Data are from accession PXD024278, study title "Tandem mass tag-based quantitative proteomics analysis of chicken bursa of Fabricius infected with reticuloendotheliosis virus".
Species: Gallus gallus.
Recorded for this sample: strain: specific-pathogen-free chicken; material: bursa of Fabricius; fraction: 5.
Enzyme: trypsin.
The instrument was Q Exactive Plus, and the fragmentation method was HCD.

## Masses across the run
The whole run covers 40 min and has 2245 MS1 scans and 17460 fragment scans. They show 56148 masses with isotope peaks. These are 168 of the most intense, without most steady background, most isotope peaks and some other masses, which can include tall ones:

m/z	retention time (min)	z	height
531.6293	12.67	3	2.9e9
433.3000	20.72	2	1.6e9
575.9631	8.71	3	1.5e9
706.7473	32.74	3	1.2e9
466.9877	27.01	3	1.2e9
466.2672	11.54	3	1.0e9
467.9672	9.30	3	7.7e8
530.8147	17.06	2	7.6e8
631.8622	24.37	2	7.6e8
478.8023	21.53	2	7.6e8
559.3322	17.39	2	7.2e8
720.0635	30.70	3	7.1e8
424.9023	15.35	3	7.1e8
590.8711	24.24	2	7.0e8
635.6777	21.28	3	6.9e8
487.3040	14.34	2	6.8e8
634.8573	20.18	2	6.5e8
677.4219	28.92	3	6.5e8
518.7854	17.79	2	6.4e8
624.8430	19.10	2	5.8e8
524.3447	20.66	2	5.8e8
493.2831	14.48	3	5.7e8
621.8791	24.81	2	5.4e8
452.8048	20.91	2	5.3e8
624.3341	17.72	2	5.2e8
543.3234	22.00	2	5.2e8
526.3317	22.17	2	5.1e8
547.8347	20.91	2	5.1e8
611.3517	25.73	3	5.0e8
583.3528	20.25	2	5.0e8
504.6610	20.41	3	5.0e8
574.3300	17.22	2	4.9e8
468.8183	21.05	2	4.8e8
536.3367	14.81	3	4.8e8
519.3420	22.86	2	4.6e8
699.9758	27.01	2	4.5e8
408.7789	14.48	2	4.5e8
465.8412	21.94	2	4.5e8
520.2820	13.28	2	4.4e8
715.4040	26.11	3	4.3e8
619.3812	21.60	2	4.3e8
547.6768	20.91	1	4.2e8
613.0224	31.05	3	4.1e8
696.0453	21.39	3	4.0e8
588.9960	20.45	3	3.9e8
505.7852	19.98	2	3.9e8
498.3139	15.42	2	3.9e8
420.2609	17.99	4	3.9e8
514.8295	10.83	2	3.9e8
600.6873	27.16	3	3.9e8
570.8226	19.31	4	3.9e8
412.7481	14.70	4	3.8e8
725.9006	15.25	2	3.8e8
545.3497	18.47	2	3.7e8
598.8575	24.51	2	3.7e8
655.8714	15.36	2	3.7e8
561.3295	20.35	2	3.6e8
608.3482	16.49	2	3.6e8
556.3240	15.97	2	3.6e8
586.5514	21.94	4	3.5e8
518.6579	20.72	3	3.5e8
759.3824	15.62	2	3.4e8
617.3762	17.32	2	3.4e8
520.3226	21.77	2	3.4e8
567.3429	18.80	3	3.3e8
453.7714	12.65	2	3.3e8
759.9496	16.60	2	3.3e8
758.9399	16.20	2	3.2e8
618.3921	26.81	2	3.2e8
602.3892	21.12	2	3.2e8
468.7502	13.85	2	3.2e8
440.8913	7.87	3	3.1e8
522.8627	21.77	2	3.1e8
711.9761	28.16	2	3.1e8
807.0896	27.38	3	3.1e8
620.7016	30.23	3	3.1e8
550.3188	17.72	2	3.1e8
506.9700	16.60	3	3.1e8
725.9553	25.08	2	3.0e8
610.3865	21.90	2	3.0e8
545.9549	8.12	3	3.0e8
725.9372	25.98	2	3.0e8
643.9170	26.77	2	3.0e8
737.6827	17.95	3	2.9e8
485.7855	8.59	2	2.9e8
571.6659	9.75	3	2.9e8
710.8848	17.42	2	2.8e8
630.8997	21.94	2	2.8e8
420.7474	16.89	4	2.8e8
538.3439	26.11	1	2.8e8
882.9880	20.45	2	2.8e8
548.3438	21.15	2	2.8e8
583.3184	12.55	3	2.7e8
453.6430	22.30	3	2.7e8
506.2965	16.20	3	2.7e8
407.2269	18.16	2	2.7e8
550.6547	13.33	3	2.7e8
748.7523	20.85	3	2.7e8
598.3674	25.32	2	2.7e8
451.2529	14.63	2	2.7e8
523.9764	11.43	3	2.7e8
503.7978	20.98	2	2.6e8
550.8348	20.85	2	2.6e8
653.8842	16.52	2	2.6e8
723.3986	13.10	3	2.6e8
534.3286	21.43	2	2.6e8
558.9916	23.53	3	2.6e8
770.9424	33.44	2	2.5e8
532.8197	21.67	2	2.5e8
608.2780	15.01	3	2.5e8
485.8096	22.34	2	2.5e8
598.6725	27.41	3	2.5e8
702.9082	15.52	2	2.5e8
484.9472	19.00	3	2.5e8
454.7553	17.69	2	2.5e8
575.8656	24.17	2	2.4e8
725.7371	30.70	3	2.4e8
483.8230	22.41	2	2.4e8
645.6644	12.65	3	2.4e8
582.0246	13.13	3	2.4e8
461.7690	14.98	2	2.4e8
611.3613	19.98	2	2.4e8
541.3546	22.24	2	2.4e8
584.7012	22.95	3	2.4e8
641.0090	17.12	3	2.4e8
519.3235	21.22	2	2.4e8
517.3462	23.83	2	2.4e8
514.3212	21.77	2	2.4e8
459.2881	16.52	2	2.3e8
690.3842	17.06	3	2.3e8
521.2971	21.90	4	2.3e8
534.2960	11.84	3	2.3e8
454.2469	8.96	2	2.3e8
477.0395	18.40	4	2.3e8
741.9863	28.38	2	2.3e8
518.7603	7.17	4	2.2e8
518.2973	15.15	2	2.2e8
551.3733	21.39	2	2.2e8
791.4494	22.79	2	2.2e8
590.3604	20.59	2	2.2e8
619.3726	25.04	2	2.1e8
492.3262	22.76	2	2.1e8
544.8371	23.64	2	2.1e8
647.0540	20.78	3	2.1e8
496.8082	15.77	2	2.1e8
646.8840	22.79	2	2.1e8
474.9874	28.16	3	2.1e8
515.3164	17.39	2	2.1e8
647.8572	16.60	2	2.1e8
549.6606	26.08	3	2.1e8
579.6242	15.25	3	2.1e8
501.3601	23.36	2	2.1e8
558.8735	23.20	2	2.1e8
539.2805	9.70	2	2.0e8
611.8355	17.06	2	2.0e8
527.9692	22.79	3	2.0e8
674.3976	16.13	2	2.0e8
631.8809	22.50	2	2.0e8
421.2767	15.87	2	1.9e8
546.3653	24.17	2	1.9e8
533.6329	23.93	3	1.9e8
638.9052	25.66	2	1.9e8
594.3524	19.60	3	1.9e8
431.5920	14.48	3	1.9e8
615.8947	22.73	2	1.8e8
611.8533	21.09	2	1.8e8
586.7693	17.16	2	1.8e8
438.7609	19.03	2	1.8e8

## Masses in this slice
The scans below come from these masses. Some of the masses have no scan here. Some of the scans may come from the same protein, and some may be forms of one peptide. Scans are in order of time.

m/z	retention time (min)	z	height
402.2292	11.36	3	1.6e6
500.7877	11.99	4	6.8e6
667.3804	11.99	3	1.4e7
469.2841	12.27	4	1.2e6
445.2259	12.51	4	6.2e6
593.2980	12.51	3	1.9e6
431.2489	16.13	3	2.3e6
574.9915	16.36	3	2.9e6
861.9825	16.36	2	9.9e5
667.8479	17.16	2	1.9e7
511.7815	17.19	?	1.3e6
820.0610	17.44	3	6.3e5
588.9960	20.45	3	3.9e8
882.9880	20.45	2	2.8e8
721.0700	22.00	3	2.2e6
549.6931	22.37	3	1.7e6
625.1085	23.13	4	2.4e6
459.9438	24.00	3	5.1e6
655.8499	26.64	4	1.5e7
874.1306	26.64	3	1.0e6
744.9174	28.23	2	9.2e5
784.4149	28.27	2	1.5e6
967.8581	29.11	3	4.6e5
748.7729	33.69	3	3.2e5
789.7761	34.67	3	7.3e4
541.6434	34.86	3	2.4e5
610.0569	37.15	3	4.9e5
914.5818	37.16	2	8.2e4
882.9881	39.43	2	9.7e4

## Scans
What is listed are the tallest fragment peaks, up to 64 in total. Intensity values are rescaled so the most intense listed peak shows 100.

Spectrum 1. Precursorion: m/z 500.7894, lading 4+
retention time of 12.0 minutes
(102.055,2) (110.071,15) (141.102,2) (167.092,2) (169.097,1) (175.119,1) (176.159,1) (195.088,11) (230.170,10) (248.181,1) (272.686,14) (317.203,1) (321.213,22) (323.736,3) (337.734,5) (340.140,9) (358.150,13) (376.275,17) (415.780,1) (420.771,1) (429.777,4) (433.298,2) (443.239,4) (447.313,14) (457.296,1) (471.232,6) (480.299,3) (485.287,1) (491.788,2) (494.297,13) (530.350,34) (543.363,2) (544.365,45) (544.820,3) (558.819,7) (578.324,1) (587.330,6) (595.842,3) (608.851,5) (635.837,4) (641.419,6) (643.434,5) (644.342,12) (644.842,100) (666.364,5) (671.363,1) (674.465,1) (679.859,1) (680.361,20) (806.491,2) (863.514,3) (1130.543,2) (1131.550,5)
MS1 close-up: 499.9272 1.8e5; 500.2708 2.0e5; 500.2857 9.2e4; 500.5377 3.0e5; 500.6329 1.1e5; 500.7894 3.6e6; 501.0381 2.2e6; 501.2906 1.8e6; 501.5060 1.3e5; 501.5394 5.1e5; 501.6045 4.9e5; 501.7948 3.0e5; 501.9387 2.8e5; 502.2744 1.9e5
Proposed peptide: [TMT6plex]-SK[TMT6plex]PSEEGDAPPAK[TMT6plex]
Confidence: 0.99
From: U4/U6 small nuclear ribonucleoprotein Prp4 (PRPF4, A0A8V1AGK5)
Ion assignments: y1 (376.275), y2 (447.313), y3 (544.365), y3 2+ (272.686), y4 (641.419), y4 2+ (321.213), b1 (317.203), b2 (674.465), b2 2+ (337.734), b4 2+ (429.777), b5 2+ (494.297), b6 2+ (558.819), b7 2+ (587.330), b8 2+ (644.842), b9 2+ (680.361), b4-H2O 2+ (420.771), b5-H2O 2+ (485.287), b7-H2O 2+ (578.324), b8-H2O 2+ (635.837), b9-H2O 2+ (671.363), int. AP-CO (141.102), int. AP (169.097), immonium E (102.055), cleaved tag (230.170)

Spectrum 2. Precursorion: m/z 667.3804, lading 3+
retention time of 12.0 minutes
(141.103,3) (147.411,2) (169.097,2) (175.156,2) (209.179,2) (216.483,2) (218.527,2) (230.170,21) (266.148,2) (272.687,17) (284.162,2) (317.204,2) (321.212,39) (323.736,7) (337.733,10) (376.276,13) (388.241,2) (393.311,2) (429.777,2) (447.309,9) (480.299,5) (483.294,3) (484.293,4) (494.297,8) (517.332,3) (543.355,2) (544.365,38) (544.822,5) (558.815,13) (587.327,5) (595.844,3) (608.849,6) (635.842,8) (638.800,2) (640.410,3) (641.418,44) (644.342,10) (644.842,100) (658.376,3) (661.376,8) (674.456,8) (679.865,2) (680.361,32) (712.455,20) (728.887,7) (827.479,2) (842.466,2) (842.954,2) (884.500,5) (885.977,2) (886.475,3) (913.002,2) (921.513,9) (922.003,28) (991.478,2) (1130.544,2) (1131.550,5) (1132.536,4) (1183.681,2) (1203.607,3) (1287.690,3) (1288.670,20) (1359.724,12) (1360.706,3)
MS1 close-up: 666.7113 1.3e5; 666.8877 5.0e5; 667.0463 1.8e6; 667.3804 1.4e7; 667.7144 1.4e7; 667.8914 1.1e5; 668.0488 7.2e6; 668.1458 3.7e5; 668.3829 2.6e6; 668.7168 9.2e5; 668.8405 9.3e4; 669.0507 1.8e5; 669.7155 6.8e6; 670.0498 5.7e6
Same neutral mass as scan 1, at another charge and at about the same time. The peaks in common include scan 1's b8 2+, b9 2+, y1, y2, y3, y3 2+, y4 and y4 2+.
Proposed peptide: [TMT6plex]-SK[TMT6plex]PSEEGDAPPAK[TMT6plex]
Confidence: 0.99
From: U4/U6 small nuclear ribonucleoprotein Prp4 (PRPF4, A0A8V1AGK5)
Ion assignments: y1 (376.276), y2 (447.309), y3 (544.365), y3 2+ (272.687), y4 (641.418), y4 2+ (321.212), y5 (712.455), y6 (827.479), y7 (884.500), y12 2+ (842.466), b1 (317.204), b2 (674.456), b2 2+ (337.733), b4 2+ (429.777), b5 2+ (494.297), b6 2+ (558.815), b7 2+ (587.327), b8 (1288.670), b8 2+ (644.842), b9 (1359.724), b9 2+ (680.361), b10 2+ (728.887), b8-H2O 2+ (635.842), p-H2O 3+ (661.376), int. AP-CO (141.103), int. AP (169.097), int. APP (266.148), cleaved tag (230.170)

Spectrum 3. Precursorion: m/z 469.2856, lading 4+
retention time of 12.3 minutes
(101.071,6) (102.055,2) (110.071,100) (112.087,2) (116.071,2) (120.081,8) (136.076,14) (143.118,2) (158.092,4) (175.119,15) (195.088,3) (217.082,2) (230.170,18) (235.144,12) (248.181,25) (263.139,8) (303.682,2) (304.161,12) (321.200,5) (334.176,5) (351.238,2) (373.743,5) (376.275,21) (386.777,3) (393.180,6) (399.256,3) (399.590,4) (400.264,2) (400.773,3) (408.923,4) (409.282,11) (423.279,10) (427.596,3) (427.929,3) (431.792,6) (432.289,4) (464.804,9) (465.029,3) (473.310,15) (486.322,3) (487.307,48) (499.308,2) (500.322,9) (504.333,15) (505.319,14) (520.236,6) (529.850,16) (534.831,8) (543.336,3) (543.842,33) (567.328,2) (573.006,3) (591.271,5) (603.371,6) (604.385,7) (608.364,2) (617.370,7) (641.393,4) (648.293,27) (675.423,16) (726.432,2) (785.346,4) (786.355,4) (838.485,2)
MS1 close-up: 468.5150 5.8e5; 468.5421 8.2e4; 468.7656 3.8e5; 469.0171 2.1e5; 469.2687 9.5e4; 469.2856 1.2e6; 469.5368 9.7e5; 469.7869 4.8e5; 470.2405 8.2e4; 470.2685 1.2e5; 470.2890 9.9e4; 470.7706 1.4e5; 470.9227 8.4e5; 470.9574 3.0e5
Proposed peptide: [TMT6plex]-K[TMT6plex]NVQASFHQK[TMT6plex]
Confidence: 0.99
From: Early endosome antigen 1 (EEA1, A0A8V0YKN1)
Ion assignments: y1 (376.275), y2 (504.333), y3 (641.393), y3 2+ (321.200), b2 2+ (351.238), b3 2+ (400.773), b4 2+ (464.804), b5 2+ (500.322), b6 2+ (543.842), b7 2+ (617.370), y2-H2O (486.322), y2-NH3 (487.307), b6-H2O 2+ (534.831), b7-H2O 2+ (608.364), p-NH3 4+ (465.029), immonium Q (101.071), immonium H (110.071), immonium F (120.081), cleaved tag (230.170)

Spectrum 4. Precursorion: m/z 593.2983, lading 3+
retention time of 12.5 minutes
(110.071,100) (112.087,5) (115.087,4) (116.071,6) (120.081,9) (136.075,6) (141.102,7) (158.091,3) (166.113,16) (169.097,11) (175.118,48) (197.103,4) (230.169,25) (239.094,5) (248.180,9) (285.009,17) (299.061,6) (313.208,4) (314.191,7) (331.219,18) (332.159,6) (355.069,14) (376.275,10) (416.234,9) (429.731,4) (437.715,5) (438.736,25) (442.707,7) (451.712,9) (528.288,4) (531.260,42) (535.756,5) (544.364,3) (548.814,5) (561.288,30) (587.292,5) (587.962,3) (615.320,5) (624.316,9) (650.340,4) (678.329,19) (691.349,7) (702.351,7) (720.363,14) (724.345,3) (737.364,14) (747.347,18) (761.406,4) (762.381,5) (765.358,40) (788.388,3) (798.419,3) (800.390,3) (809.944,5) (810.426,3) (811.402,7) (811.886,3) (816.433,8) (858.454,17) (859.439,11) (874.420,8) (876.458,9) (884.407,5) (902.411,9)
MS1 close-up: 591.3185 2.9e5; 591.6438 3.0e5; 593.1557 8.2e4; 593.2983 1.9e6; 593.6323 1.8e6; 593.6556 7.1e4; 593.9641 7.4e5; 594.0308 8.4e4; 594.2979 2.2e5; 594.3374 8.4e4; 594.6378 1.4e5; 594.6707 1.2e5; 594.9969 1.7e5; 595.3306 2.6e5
Proposed peptide: [TMT6plex]-ADDFSHPAYVDRR
Confidence: 0.99
From: Cytochrome c oxidase subunit 4 (COX4I1, A0A8V0XW68)
Ion assignments: y1 (175.118), y2 (331.219), y2 2+ (166.113), y7 (876.458), y7 2+ (438.736), y10 2+ (624.316), b2 (416.234), b3 (531.260), b4 (678.329), b5 (765.358), b6 (902.411), b6 2+ (451.712), b8 2+ (535.756), y1-NH3 (158.091), y2-H2O (313.208), y2-NH3 (314.191), y4-NH3 (528.288), y5-NH3 (691.349), y6-H2O (761.406), y6-NH3 (762.381), y7-H2O (858.454), y7-NH3 (859.439), y7-H2O 2+ (429.731), b5-H2O (747.347), b6-H2O (884.407), b6-H2O 2+ (442.707), a5 (737.364), a6 (874.420), p-H2O 3+ (587.292), int. PA-CO (141.102), int. PA (169.097), int. PAY (332.159), int. PAYVDR (702.351), immonium H (110.071), immonium R-NH3 (112.087), immonium F (120.081), immonium Y (136.075), cleaved tag (230.169)

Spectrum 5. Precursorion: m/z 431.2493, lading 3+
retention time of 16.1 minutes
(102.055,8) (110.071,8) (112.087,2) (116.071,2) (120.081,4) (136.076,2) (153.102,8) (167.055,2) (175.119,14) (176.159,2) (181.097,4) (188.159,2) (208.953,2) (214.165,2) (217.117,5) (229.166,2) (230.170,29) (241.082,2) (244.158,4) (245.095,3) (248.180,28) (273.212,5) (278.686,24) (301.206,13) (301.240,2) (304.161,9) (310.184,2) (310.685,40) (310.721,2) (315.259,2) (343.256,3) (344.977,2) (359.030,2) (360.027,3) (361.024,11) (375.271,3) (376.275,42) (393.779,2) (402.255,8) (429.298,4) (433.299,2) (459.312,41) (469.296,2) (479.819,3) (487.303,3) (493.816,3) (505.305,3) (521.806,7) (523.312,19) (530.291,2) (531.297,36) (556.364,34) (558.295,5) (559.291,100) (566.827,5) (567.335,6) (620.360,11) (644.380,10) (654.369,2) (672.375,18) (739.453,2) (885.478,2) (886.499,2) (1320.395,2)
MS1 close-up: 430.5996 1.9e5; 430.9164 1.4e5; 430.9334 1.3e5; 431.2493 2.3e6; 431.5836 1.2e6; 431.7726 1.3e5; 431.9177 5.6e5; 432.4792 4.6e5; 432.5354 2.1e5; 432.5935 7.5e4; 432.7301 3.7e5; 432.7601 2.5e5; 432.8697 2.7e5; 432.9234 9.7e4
Proposed peptide: [TMT6plex]-AEELPM[Oxidation]K[TMT6plex]
Confidence: 0.75
Other possibilities: another sequence or form (0.25)
From: Extended synaptotagmin-1 (ESYT1, A0A8V1A0A0), if the peptide is right
Ion assignments: y1 (376.275), y2 (523.312), y3 (620.360), y3 2+ (310.685), b1 (301.206), b3 (559.291), b4 (672.375), y2-CH4SO (459.312), y3-CH4SO (556.364), y3-CH4SO 2+ (278.686), b4-H2O (654.369), a1 (273.212), a2 (402.255), a3 (531.297), a4 (644.380), int. PM[Oxidation] (245.095), immonium E (102.055), cleaved tag (230.170)

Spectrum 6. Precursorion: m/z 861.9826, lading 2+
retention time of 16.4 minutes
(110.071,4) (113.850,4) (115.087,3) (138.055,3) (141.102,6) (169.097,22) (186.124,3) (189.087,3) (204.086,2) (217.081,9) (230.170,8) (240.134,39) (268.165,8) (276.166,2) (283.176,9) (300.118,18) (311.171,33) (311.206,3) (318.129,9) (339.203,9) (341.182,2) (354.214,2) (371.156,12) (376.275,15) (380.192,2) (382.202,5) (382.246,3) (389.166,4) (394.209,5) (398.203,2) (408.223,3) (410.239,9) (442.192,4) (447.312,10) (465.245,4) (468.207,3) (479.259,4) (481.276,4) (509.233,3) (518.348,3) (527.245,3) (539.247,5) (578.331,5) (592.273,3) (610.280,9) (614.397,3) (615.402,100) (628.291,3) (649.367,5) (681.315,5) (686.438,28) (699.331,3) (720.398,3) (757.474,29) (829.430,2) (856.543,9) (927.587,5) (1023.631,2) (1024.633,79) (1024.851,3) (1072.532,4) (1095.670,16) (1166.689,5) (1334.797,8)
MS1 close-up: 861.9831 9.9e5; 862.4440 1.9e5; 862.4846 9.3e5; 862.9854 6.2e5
Proposed peptide: SETAPAAAPAVAAPAAK[TMT6plex]
Confidence: 0.99
From: Histone H1.10 (P08286)
Ion assignments: y1 (376.275), y2 (447.312), y3 (518.348), y4 (615.402), y5 (686.438), y6 (757.474), y7 (856.543), y8 (927.587), y9 (1024.633), y10 (1095.670), y13 (1334.797), b2 (217.081), b3 (318.129), b4 (389.166), b7 (628.291), b8 (699.331), b3-H2O (300.118), b4-H2O (371.156), b5-H2O (468.207), b6-H2O (539.247), b7-H2O (610.280), b8-H2O (681.315), a2 (189.087), int. AP-CO (141.102), int. AP (169.097), int. APA (240.134), int. PAV (268.165), int. APAA (311.171), int. APAV (339.203), int. TAPA (341.182), int. PAAAP (408.223), int. PAVAA (410.239), int. PAAAPA (479.259), cleaved tag (230.170)

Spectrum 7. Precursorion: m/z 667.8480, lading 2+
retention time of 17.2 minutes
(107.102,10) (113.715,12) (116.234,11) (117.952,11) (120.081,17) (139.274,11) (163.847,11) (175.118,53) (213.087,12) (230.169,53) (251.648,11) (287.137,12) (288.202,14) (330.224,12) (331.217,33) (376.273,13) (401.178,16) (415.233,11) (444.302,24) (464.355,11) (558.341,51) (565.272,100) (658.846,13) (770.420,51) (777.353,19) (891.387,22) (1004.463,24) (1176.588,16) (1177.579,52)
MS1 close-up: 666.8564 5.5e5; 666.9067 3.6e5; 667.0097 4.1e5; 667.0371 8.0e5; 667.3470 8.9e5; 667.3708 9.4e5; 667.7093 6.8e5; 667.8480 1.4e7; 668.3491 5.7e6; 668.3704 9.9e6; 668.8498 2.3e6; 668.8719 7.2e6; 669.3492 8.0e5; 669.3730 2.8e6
Proposed peptide: [TMT6plex]-TLNPDFNER
Confidence: 0.99
From: Extended synaptotagmin-1 (ESYT1, A0A8V1A0A0)
Ion assignments: y1 (175.118), y4 (565.272), y6 (777.353), y7 (891.387), y8 (1004.463), b1 (331.217), b2 (444.302), b3 (558.341), b5 (770.420), y2-NH3 (287.137), y3-NH3 (401.178), p-H2O 2+ (658.846), int. PD (213.087), immonium F (120.081), cleaved tag (230.169)

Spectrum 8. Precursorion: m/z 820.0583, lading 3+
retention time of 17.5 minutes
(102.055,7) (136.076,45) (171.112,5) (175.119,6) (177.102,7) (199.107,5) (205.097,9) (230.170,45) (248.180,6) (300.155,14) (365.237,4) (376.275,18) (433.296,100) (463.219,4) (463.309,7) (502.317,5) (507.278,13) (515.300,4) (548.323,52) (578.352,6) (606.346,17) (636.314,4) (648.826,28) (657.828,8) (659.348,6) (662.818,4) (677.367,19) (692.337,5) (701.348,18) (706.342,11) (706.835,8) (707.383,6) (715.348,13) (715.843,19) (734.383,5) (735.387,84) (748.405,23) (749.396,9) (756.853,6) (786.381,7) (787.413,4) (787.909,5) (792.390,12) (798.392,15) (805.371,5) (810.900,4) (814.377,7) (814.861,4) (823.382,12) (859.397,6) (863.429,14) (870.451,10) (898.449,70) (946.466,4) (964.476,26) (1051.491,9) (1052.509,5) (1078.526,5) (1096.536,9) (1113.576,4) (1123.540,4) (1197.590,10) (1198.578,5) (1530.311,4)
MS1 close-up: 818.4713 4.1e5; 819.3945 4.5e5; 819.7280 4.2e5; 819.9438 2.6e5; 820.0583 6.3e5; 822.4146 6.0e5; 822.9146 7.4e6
Proposed peptide: [TMT6plex]-YNVEYPTM[Oxidation]YSTDAEN[Deamidated]GK[TMT6plex] at M+1
Confidence: 0.65
Other possibilities: another sequence or form (0.35)
From: Glutathione S-transferase 3, mitochondrial (MGST3, A0A8V0Y9R9), if the peptide is right
Ion assignments: y1 (376.275), y2 (433.296), y3 (548.323), y4 (677.367), y5 (748.405), y6 (863.429), y7 (964.476), b2 (507.278), b3 (606.346), b4 (735.387), b5 (898.449), y7-H2O (946.466), a1 (365.237), a3 (578.352), a5 (870.451), p-CH4SO 3+ (798.392), int. PT-CO (171.112), int. PT (199.107), immonium E (102.055), immonium Y (136.076), cleaved tag (230.170)

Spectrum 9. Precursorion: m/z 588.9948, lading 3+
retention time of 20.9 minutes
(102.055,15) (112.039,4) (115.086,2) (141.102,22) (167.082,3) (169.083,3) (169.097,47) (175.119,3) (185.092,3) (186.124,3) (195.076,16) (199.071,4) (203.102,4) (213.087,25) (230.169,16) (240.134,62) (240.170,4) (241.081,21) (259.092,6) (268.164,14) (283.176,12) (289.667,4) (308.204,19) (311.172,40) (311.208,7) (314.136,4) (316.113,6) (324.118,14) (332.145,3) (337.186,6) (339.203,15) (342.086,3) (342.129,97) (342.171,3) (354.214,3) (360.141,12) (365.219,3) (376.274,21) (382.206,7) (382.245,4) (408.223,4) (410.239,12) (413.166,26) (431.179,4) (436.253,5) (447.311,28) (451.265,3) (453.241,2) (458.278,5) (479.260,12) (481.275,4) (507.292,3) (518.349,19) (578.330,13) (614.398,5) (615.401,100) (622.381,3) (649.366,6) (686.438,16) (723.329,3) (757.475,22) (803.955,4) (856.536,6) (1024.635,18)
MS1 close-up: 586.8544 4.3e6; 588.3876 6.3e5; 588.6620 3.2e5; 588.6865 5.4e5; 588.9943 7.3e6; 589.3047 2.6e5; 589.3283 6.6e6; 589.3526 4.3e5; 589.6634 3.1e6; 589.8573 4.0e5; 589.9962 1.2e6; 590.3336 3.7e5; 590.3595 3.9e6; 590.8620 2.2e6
Compared with scan 6, this peptide measures about 42.01 Da heavier. Shared peaks include that scan's y1, y2, y3, y4, y5, y6, y7 and y9. Moved by the same mass: scan 6's b2 to 259.092, b3 to 360.141, b4 to 431.179.
Proposed peptide: [Acetyl]-SETAPAAAPAVAAPAAK[TMT6plex]
Confidence: 0.99
From: Histone H1.10 (P08286)
Ion assignments: y1 (376.274), y2 (447.311), y3 (518.349), y4 (615.401), y4 2+ (308.204), y5 (686.438), y6 (757.475), y7 (856.536), y9 (1024.635), b2 (259.092), b3 (360.141), b4 (431.179), b2-H2O (241.081), b3-H2O (342.129), b4-H2O (413.166), b8-H2O (723.329), a1 (102.055), a3 (332.145), int. AP-CO (141.102), int. AP (169.097), int. APA (240.134), int. PAV (268.164), int. APAA (311.172), int. APAV (339.203), int. PAAAP (408.223), int. PAVAA (410.239), int. PAAAPA (479.260), int. PAVAAP (507.292), cleaved tag (230.169)

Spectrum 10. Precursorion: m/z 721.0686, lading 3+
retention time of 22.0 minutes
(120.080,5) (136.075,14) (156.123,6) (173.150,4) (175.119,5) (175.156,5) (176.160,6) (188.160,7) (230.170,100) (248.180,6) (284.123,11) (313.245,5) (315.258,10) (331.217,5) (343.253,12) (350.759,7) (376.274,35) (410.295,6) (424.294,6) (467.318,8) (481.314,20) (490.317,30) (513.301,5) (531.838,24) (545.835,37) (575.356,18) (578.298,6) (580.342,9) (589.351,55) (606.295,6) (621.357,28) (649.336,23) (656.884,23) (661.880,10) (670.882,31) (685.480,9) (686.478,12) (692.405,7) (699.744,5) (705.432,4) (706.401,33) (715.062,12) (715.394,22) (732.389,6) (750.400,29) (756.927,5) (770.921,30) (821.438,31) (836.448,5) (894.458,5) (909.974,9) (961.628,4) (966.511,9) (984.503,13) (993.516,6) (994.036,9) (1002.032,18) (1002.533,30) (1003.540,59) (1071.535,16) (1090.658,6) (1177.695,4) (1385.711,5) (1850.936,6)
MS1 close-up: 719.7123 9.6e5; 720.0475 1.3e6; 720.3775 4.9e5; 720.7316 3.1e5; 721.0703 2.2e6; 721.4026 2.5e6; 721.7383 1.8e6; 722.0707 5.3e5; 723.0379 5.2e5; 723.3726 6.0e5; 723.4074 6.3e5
Proposed peptide: [TMT6plex]-IK[TMT6plex]FNESYAEMNK[TMT6plex]
Confidence: 0.99
From: Cytochrome c oxidase subunit 4 (COX4I1, A0A8V0XW68)
Ion assignments: y1 (376.274), y2 (490.317), y3 (621.357), y4 (750.400), y5 (821.438), y6 (984.503), y7 (1071.535), y11 2+ (909.974), b1 (343.253), b2 2+ (350.759), b3 2+ (424.294), b4 (961.628), b4 2+ (481.314), b5 (1090.658), b5 2+ (545.835), b6 (1177.695), b6 2+ (589.351), b7 2+ (670.882), b8 2+ (706.401), b9 2+ (770.921), b10 2+ (836.448), y4-H2O (732.389), b6-H2O 2+ (580.342), b7-H2O 2+ (661.880), a1 (315.258), p-H2O 3+ (715.062), p-NH3 3+ (715.394), immonium F (120.080), immonium Y (136.075), cleaved tag (230.170)

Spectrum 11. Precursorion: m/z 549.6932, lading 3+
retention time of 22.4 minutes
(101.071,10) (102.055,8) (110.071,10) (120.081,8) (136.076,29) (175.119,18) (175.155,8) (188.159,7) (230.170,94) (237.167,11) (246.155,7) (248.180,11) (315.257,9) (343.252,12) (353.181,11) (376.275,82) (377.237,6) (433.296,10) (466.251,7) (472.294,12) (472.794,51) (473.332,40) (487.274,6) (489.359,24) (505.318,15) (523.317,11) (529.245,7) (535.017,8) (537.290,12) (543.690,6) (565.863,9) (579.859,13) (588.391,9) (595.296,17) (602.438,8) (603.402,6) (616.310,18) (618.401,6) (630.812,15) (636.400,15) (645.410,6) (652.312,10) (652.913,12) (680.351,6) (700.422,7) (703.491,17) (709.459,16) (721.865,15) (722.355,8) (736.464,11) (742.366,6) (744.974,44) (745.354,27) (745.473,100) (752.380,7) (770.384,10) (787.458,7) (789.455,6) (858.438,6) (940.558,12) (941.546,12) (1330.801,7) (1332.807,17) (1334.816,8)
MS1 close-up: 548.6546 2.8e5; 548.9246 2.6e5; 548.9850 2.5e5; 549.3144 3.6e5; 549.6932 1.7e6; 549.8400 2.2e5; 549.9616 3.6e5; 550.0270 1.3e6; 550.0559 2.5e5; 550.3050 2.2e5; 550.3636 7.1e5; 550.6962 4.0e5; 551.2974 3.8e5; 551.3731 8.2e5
Proposed peptide: [TMT6plex]-LEK[TMT6plex]DTLLK[TMT6plex]
Confidence: 0.99
From: Early endosome antigen 1 (EEA1, A0A8V0YKN1)
Ion assignments: y1 (376.275), y2 (489.359), y3 (602.438), y4 (703.491), y6 2+ (588.391), y7 2+ (652.913), b1 (343.252), b2 (472.294), b4 2+ (472.794), b5 2+ (523.317), b6 2+ (579.859), b7 2+ (636.400), a1 (315.257), p-H2O 3+ (543.690), immonium E (102.055), cleaved tag (230.170)

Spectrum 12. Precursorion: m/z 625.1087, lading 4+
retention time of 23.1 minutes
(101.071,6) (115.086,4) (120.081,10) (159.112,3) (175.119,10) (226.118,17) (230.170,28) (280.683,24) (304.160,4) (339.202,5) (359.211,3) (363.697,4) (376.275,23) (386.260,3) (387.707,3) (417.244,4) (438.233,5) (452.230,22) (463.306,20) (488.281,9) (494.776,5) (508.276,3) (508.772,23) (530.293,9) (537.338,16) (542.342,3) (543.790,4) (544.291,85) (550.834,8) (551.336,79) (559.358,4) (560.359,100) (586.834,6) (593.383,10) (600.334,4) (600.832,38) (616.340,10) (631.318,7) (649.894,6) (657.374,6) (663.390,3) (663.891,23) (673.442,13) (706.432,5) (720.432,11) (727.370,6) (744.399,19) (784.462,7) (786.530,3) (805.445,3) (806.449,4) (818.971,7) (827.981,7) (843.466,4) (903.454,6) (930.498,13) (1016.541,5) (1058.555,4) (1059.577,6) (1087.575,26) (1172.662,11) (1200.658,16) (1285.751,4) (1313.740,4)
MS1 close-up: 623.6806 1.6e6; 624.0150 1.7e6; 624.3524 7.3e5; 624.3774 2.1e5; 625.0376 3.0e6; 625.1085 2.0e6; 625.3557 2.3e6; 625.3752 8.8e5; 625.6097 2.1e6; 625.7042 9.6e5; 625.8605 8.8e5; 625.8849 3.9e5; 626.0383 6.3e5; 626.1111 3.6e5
Proposed peptide: unidentified

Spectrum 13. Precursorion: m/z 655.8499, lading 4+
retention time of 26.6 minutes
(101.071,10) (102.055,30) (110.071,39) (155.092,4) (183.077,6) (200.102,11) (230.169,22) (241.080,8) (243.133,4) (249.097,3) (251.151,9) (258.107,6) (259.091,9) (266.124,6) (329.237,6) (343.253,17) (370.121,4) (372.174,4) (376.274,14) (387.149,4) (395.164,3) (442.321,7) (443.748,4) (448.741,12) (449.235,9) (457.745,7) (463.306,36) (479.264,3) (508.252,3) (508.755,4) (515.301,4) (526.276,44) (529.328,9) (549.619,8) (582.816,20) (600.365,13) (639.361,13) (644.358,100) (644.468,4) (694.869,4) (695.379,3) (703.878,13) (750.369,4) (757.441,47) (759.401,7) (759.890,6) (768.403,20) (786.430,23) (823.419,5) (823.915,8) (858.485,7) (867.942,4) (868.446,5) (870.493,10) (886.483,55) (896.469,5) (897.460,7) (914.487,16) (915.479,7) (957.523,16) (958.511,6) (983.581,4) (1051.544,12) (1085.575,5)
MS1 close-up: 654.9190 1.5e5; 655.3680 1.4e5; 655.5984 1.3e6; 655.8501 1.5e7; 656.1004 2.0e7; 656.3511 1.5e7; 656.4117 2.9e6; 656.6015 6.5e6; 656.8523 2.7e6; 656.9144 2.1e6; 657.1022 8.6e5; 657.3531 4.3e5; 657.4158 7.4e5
Proposed peptide: [TMT6plex]-LWDLEAQEEILHQEGHSK[TMT6plex]
Confidence: 0.99
From: U4/U6 small nuclear ribonucleoprotein Prp4 (PRPF4, A0A8V1AGK5)
Ion assignments: y1 (376.274), y2 (463.306), y3 (600.365), y5 (786.430), y6 (914.487), y6 2+ (457.745), y7 (1051.544), y7 2+ (526.276), y8 2+ (582.816), y9 2+ (639.361), y10 2+ (703.878), y11 2+ (768.403), y13 2+ (867.942), b1 (343.253), b2 (529.328), b3 (644.358), b4 (757.441), b5 (886.483), b6 (957.523), b7 (1085.575), y6-H2O (896.469), y6-NH3 (897.460), y6-H2O 2+ (448.741), y6-NH3 2+ (449.235), y10-H2O 2+ (694.869), y11-H2O 2+ (759.401), y11-NH3 2+ (759.890), y12-H2O 2+ (823.419), y12-NH3 2+ (823.915), a5 (858.485), int. AQ (200.102), int. EE-H2O (241.080), int. LE (243.133), int. LH (251.151), int. QE (258.107), int. EE (259.091), int. HQ (266.124), int. EEI (372.174), int. QEE (387.149), int. HQE (395.164), int. LHQE (508.252), immonium Q (101.071), immonium E (102.055), immonium H (110.071), cleaved tag (230.169), y13 2+ iso1 (868.446)

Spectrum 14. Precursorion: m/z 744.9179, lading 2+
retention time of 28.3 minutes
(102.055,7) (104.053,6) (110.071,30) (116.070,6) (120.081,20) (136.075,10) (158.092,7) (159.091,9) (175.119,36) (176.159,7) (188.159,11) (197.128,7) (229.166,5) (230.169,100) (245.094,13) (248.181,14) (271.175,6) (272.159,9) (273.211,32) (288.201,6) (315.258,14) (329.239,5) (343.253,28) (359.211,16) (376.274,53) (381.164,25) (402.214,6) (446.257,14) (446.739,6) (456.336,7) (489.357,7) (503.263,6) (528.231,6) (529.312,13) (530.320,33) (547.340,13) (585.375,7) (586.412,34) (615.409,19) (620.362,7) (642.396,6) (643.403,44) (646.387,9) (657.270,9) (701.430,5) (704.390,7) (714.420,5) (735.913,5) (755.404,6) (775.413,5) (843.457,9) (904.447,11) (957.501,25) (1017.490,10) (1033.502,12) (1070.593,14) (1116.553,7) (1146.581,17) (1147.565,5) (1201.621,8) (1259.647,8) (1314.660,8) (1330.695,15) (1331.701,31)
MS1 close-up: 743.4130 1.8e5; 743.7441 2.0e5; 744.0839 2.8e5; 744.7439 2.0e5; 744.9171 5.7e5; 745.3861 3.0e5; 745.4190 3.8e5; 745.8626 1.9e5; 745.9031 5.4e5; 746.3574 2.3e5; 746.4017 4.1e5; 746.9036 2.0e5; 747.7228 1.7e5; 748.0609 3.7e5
Proposed peptide: [TMT6plex]-LLEEENIMLR
Confidence: 0.99
From: Extended synaptotagmin-1 (ESYT1, A0A8V1A0A0)
Ion assignments: y1 (175.119), y2 (288.201), y6 (775.413), y7 (904.447), y8 (1033.502), y9 (1146.581), b1 (343.253), b2 (456.336), b3 (585.375), b4 (714.420), b5 (843.457), b6 (957.501), b7 (1070.593), b8 (1201.621), y1-NH3 (158.092), y2-NH3 (271.175), y3-NH3 (402.214), a1 (315.258), p-H2O 2+ (735.913), immonium E (102.055), immonium M (104.053), cleaved tag (230.169)

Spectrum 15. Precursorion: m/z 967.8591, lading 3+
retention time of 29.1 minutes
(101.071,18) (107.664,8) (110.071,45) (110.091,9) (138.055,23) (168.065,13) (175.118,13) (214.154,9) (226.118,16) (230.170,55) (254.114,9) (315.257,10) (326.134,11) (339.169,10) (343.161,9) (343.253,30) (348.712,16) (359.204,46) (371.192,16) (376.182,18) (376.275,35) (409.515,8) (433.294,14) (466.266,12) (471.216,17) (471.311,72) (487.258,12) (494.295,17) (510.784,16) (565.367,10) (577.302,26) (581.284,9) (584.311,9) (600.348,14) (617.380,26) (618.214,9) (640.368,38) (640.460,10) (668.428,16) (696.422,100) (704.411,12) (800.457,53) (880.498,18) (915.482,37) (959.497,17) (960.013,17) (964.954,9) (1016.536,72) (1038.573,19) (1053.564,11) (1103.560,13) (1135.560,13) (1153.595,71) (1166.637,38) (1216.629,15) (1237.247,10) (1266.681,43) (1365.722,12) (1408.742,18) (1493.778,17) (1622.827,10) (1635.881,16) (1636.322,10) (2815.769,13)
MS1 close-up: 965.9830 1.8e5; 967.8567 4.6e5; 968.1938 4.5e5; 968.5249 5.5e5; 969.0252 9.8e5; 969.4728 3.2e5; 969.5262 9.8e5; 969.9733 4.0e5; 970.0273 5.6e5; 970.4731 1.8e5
Proposed peptide: [TMT6plex]-LQPQPSSAQLEQVLHTN[Deamidated]SLLQPSR
Confidence: 0.99
From: Extended synaptotagmin-1 (ESYT1, A0A8V1A0A0)
Ion assignments: y1 (175.118), y3 (359.204), y4 (487.258), y5 (600.348), y7 (800.457), y8 (915.482), y9 (1016.536), y10 (1153.595), y10 2+ (577.302), y11 (1266.681), y12 (1365.722), y13 (1493.778), y14 (1622.827), y20 2+ (1103.560), b1 (343.253), b2 (471.311), b4 (696.422), b6 (880.498), b8 (1038.573), b9 (1166.637), b11 (1408.742), b13 (1635.881), y6-NH3 2+ (348.712), y17-NH3 2+ (959.497), a1 (315.257), a4 (668.428), int. QP (226.118), int. PSSA (343.161), int. QLE (371.192), int. PSSAQ (471.216), immonium Q (101.071), immonium H (110.071), cleaved tag (230.170)

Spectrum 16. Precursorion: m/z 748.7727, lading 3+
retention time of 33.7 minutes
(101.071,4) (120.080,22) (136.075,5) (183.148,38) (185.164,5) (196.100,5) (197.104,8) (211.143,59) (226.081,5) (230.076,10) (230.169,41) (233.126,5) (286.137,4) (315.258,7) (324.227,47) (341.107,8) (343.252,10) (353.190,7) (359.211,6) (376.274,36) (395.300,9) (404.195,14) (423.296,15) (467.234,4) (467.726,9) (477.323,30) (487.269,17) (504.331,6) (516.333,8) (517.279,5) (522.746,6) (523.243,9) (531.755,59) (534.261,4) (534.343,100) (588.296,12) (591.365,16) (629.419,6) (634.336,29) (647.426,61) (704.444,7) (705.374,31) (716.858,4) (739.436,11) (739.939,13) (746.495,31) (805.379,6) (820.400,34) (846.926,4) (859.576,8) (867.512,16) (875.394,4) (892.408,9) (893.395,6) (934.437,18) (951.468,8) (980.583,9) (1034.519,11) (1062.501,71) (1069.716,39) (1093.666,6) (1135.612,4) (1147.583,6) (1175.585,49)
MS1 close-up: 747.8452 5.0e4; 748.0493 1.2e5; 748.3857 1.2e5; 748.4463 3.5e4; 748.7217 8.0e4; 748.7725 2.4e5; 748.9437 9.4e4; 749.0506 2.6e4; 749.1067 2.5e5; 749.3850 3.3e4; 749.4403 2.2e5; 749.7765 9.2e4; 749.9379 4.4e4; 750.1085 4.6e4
Proposed peptide: [TMT6plex]-EQFADNQIPLLVIGTK[TMT6plex]
Confidence: 0.99
From: Rab-like protein 3 (RABL3, Q5ZKR4)
Ion assignments: y1 (376.274), y2 (477.323), y3 (534.343), y4 (647.426), y5 (746.495), y6 (859.576), y8 (1069.716), b1 (359.211), b2 (487.269), b3 (634.336), b4 (705.374), b5 (820.400), b6 (934.437), b7 (1062.501), b8 (1175.585), y3-H2O (516.333), y4-H2O (629.419), y11-NH3 2+ (704.444), a8 (1147.583), int. IP-CO (183.148), int. IP (211.143), int. DN (230.076), int. IPL (324.227), int. PLLV (423.296), immonium Q (101.071), immonium F (120.080), cleaved tag (230.169)

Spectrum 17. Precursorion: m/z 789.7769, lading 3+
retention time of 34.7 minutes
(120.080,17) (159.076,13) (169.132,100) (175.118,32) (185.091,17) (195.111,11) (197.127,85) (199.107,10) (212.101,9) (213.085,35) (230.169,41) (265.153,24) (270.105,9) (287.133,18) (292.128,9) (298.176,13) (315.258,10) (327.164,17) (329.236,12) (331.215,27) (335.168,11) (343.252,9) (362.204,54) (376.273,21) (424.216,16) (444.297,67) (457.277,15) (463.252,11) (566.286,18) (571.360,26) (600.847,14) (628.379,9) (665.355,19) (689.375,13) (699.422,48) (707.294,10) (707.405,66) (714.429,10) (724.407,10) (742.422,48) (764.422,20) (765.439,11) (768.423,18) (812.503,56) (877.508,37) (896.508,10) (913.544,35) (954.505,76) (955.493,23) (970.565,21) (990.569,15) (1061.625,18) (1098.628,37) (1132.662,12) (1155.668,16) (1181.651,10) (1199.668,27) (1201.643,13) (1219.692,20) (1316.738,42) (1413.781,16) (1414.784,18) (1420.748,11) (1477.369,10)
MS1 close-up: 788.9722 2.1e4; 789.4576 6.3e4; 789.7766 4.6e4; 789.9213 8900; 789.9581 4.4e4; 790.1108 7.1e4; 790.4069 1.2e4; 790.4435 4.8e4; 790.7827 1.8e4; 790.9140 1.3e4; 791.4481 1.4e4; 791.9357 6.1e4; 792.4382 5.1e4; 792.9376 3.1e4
Proposed peptide: [TMT6plex]-TIPSNPDPPSAAILVVYLDR
Confidence: 0.99
From: Extended synaptotagmin-1 (ESYT1, A0A8V1A0A0)
Ion assignments: y1 (175.118), y4 (566.286), y5 (665.355), y6 (764.422), y7 (877.508), y9 (1061.625), y10 (1132.662), y11 (1219.692), y12 (1316.738), y13 (1413.781), y13 2+ (707.405), b1 (331.215), b2 (444.297), b4 (628.379), b5 (742.422), b7 (954.505), b5-H2O (724.407), a5 (714.429), int. IPS (298.176), int. PSAA (327.164), int. VVY (362.204), int. PPSAA (424.216), cleaved tag (230.169), y13 iso1 (1414.784)

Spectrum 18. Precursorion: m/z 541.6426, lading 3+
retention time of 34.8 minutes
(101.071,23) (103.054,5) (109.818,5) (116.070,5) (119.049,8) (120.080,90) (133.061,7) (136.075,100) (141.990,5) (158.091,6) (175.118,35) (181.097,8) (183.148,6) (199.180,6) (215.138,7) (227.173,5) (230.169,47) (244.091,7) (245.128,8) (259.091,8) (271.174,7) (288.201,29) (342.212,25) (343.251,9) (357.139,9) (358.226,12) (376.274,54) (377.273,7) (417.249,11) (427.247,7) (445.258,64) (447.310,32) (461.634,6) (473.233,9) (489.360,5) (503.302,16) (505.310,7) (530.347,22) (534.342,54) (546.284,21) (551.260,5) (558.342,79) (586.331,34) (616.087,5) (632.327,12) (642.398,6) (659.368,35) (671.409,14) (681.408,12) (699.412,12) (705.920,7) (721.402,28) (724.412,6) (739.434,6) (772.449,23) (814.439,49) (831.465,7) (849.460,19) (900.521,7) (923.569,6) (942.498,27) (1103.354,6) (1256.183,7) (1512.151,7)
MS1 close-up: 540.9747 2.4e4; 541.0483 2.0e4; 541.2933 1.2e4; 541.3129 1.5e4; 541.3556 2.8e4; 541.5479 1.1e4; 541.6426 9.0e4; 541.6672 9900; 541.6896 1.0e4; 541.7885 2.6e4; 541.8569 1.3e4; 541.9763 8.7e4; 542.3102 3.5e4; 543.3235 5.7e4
Proposed peptide: [TMT6plex]-GASLYQLLEEIR at M+2
Confidence: 0.90
From: DIS3-like exonuclease 1 (DIS3L, A0A8V0Z3V0)
Ion assignments: y1 (175.118), y2 (288.201), y4 (546.284), y5 (659.368), y6 (772.449), b2 (358.226), b3 (445.258), b4 (558.342), b5 (721.402), b6 (849.460), y1-NH3 (158.091), y2-NH3 (271.174), b3-H2O (427.247), a4 (530.347), int. LL-CO (199.180), int. LL (227.173), int. EE (259.091), immonium Q (101.071), immonium Y (136.075), cleaved tag (230.169)

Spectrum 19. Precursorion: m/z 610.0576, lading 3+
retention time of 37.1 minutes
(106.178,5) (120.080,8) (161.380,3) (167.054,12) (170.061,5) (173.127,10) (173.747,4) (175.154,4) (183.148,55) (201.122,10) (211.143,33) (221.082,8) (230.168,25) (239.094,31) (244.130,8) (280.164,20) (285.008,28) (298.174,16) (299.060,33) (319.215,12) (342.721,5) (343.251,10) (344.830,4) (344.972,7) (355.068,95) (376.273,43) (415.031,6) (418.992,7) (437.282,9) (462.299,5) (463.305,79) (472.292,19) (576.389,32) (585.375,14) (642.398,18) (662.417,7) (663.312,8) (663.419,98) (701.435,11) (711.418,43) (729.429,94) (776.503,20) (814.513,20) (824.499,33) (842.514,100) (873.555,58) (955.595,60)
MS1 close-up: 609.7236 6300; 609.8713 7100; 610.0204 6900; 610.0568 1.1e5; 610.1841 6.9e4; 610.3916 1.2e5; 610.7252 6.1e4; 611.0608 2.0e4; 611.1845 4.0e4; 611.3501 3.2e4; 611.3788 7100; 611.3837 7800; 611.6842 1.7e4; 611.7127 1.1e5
Proposed peptide: [TMT6plex]-LELGSLLPLSLSK[TMT6plex]
Confidence: 0.99
From: TNF alpha induced protein 2 (TNFAIP2, A0A8V0YSZ0)
Ion assignments: y1 (376.273), y2 (463.305), y3 (576.389), y4 (663.419), y5 (776.503), y6 (873.555), y6 2+ (437.282), b1 (343.251), b2 (472.292), b3 (585.375), b4 (642.398), b5 (729.429), b6 (842.514), b7 (955.595), b5-H2O (711.418), b6-H2O (824.499), a5 (701.435), a6 (814.513), int. SL-CO (173.127), int. LP-CO (183.148), int. SL (201.122), int. LP (211.143), int. PLS-H2O (280.164), int. PLS (298.174), cleaved tag (230.168)

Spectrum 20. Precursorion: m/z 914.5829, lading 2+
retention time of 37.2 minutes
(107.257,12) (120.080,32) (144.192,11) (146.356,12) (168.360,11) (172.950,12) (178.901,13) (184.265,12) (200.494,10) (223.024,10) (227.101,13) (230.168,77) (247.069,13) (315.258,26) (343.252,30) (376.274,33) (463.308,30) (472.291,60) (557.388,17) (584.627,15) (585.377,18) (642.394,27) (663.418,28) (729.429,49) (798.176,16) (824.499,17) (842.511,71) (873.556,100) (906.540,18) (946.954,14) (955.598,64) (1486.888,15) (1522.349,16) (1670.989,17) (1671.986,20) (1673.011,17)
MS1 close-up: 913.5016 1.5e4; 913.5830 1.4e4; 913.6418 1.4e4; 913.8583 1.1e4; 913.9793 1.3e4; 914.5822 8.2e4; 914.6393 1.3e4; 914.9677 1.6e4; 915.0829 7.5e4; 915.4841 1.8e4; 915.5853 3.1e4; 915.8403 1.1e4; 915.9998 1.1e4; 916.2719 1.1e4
The same neutral mass as scan 19, at another charge and at about the same time. Recurring here: scan 19's b4, b5, b6, b7, y1, y2, y4 and y6.
Proposed peptide: [TMT6plex]-LELGSLLPLSLSK[TMT6plex]
Confidence: 0.99
From: TNF alpha induced protein 2 (TNFAIP2, A0A8V0YSZ0)
Ion assignments: y1 (376.274), y2 (463.308), y4 (663.418), y6 (873.556), b1 (343.252), b2 (472.291), b3 (585.377), b4 (642.394), b5 (729.429), b6 (842.511), b7 (955.598), b6-H2O (824.499), a1 (315.258), a3 (557.388), cleaved tag (230.168)

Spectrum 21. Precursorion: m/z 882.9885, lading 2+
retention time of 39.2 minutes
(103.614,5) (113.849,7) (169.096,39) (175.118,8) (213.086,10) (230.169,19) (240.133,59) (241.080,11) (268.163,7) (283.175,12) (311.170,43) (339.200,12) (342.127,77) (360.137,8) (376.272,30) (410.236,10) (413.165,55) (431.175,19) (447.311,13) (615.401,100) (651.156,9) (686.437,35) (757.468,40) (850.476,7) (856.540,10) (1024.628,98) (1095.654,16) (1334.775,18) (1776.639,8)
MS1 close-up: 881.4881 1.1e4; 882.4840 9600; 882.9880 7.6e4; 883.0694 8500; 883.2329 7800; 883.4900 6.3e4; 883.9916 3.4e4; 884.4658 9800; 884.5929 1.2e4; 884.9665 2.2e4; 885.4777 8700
The same neutral mass as scan 9, in a different charge state, but 18 min later. Recurring here: that scan's b4, y1, y2, y4, y5, y6, y7 and y9.
Proposed peptide: [Acetyl]-SETAPAAAPAVAAPAAK[TMT6plex]
Confidence: 0.99
From: Histone H1.10 (P08286)
Ion assignments: y1 (376.272), y2 (447.311), y4 (615.401), y5 (686.437), y6 (757.468), y7 (856.540), y9 (1024.628), y10 (1095.654), y13 (1334.775), b3 (360.137), b4 (431.175), b2-H2O (241.080), b3-H2O (342.127), b4-H2O (413.165), int. AP (169.096), int. APA (240.133), int. PAV (268.163), int. APAA (311.170), int. APAV (339.200), int. PAVAA (410.236), cleaved tag (230.169)

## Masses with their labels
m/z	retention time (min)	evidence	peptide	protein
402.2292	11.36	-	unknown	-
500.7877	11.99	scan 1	[TMT6plex]-SK[TMT6plex]PSEEGDAPPAK[TMT6plex]	PRPF4
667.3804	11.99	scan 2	[TMT6plex]-SK[TMT6plex]PSEEGDAPPAK[TMT6plex]	PRPF4
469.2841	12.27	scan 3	[TMT6plex]-K[TMT6plex]NVQASFHQK[TMT6plex]	EEA1
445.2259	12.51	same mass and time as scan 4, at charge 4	[TMT6plex]-ADDFSHPAYVDRR	COX4I1
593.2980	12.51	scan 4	[TMT6plex]-ADDFSHPAYVDRR	COX4I1
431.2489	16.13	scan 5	[TMT6plex]-AEELPM[Oxidation]K[TMT6plex] (uncertain)	ESYT1, if the peptide is right
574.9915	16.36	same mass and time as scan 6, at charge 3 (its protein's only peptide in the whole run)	SETAPAAAPAVAAPAAK[TMT6plex]	Histone H1.10 (P08286) (rests on one peptide)
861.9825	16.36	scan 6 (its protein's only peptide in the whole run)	SETAPAAAPAVAAPAAK[TMT6plex]	Histone H1.10 (P08286) (rests on one peptide)
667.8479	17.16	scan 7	[TMT6plex]-TLNPDFNER	ESYT1
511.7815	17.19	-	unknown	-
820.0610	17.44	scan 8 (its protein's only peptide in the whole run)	[TMT6plex]-YNVEYPTM[Oxidation]YSTDAEN[Deamidated]GK[TMT6plex] at M+1 (uncertain)	MGST3, if the peptide is right (rests on one peptide)
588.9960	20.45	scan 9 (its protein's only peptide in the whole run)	[Acetyl]-SETAPAAAPAVAAPAAK[TMT6plex]	Histone H1.10 (P08286) (rests on one peptide)
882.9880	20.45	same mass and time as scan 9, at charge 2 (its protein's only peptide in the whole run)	[Acetyl]-SETAPAAAPAVAAPAAK[TMT6plex]	Histone H1.10 (P08286) (rests on one peptide)
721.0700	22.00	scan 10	[TMT6plex]-IK[TMT6plex]FNESYAEMNK[TMT6plex]	COX4I1
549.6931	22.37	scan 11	[TMT6plex]-LEK[TMT6plex]DTLLK[TMT6plex]	EEA1
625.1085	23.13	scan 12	unknown	-
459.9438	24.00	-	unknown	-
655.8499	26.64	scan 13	[TMT6plex]-LWDLEAQEEILHQEGHSK[TMT6plex]	PRPF4
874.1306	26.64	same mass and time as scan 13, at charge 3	[TMT6plex]-LWDLEAQEEILHQEGHSK[TMT6plex]	PRPF4
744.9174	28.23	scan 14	[TMT6plex]-LLEEENIMLR	ESYT1
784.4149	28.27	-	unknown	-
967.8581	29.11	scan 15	[TMT6plex]-LQPQPSSAQLEQVLHTN[Deamidated]SLLQPSR	ESYT1
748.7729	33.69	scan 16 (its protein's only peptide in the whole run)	[TMT6plex]-EQFADNQIPLLVIGTK[TMT6plex]	RABL3 (rests on one peptide)
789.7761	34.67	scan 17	[TMT6plex]-TIPSNPDPPSAAILVVYLDR	ESYT1
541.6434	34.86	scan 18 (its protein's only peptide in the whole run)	[TMT6plex]-GASLYQLLEEIR at M+2	DIS3L (rests on one peptide)
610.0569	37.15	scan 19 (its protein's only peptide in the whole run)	[TMT6plex]-LELGSLLPLSLSK[TMT6plex]	TNFAIP2 (rests on one peptide)
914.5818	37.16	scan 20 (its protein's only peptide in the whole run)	[TMT6plex]-LELGSLLPLSLSK[TMT6plex]	TNFAIP2 (rests on one peptide)
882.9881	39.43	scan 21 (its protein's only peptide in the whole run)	[Acetyl]-SETAPAAAPAVAAPAAK[TMT6plex]	Histone H1.10 (P08286) (rests on one peptide)

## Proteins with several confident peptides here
- Scans 1, 2 and 13: 2 peptides of U4/U6 small nuclear ribonucleoprotein Prp4 (PRPF4, A0A8V1AGK5). These scans cover residues 113-125 and 448-465 of its 621 residues.
- Scans 3 and 11: 2 peptides of Early endosome antigen 1 (EEA1, A0A8V0YKN1). These scans cover residues 372-381 and 885-892 of its 1450 residues.
- Scans 4 and 10: 2 peptides of Cytochrome c oxidase subunit 4 (COX4I1, A0A8V0XW68). These scans cover residues 109-121 and 163-174 of its 248 residues.
- Scans 7, 14, 15 and 17: 4 peptides of Extended synaptotagmin-1 (ESYT1, A0A8V1A0A0). These scans cover residues 322-331, 701-720, 994-1017 and 1258-1266 of its 1327 residues. Scan 5 may belong here too.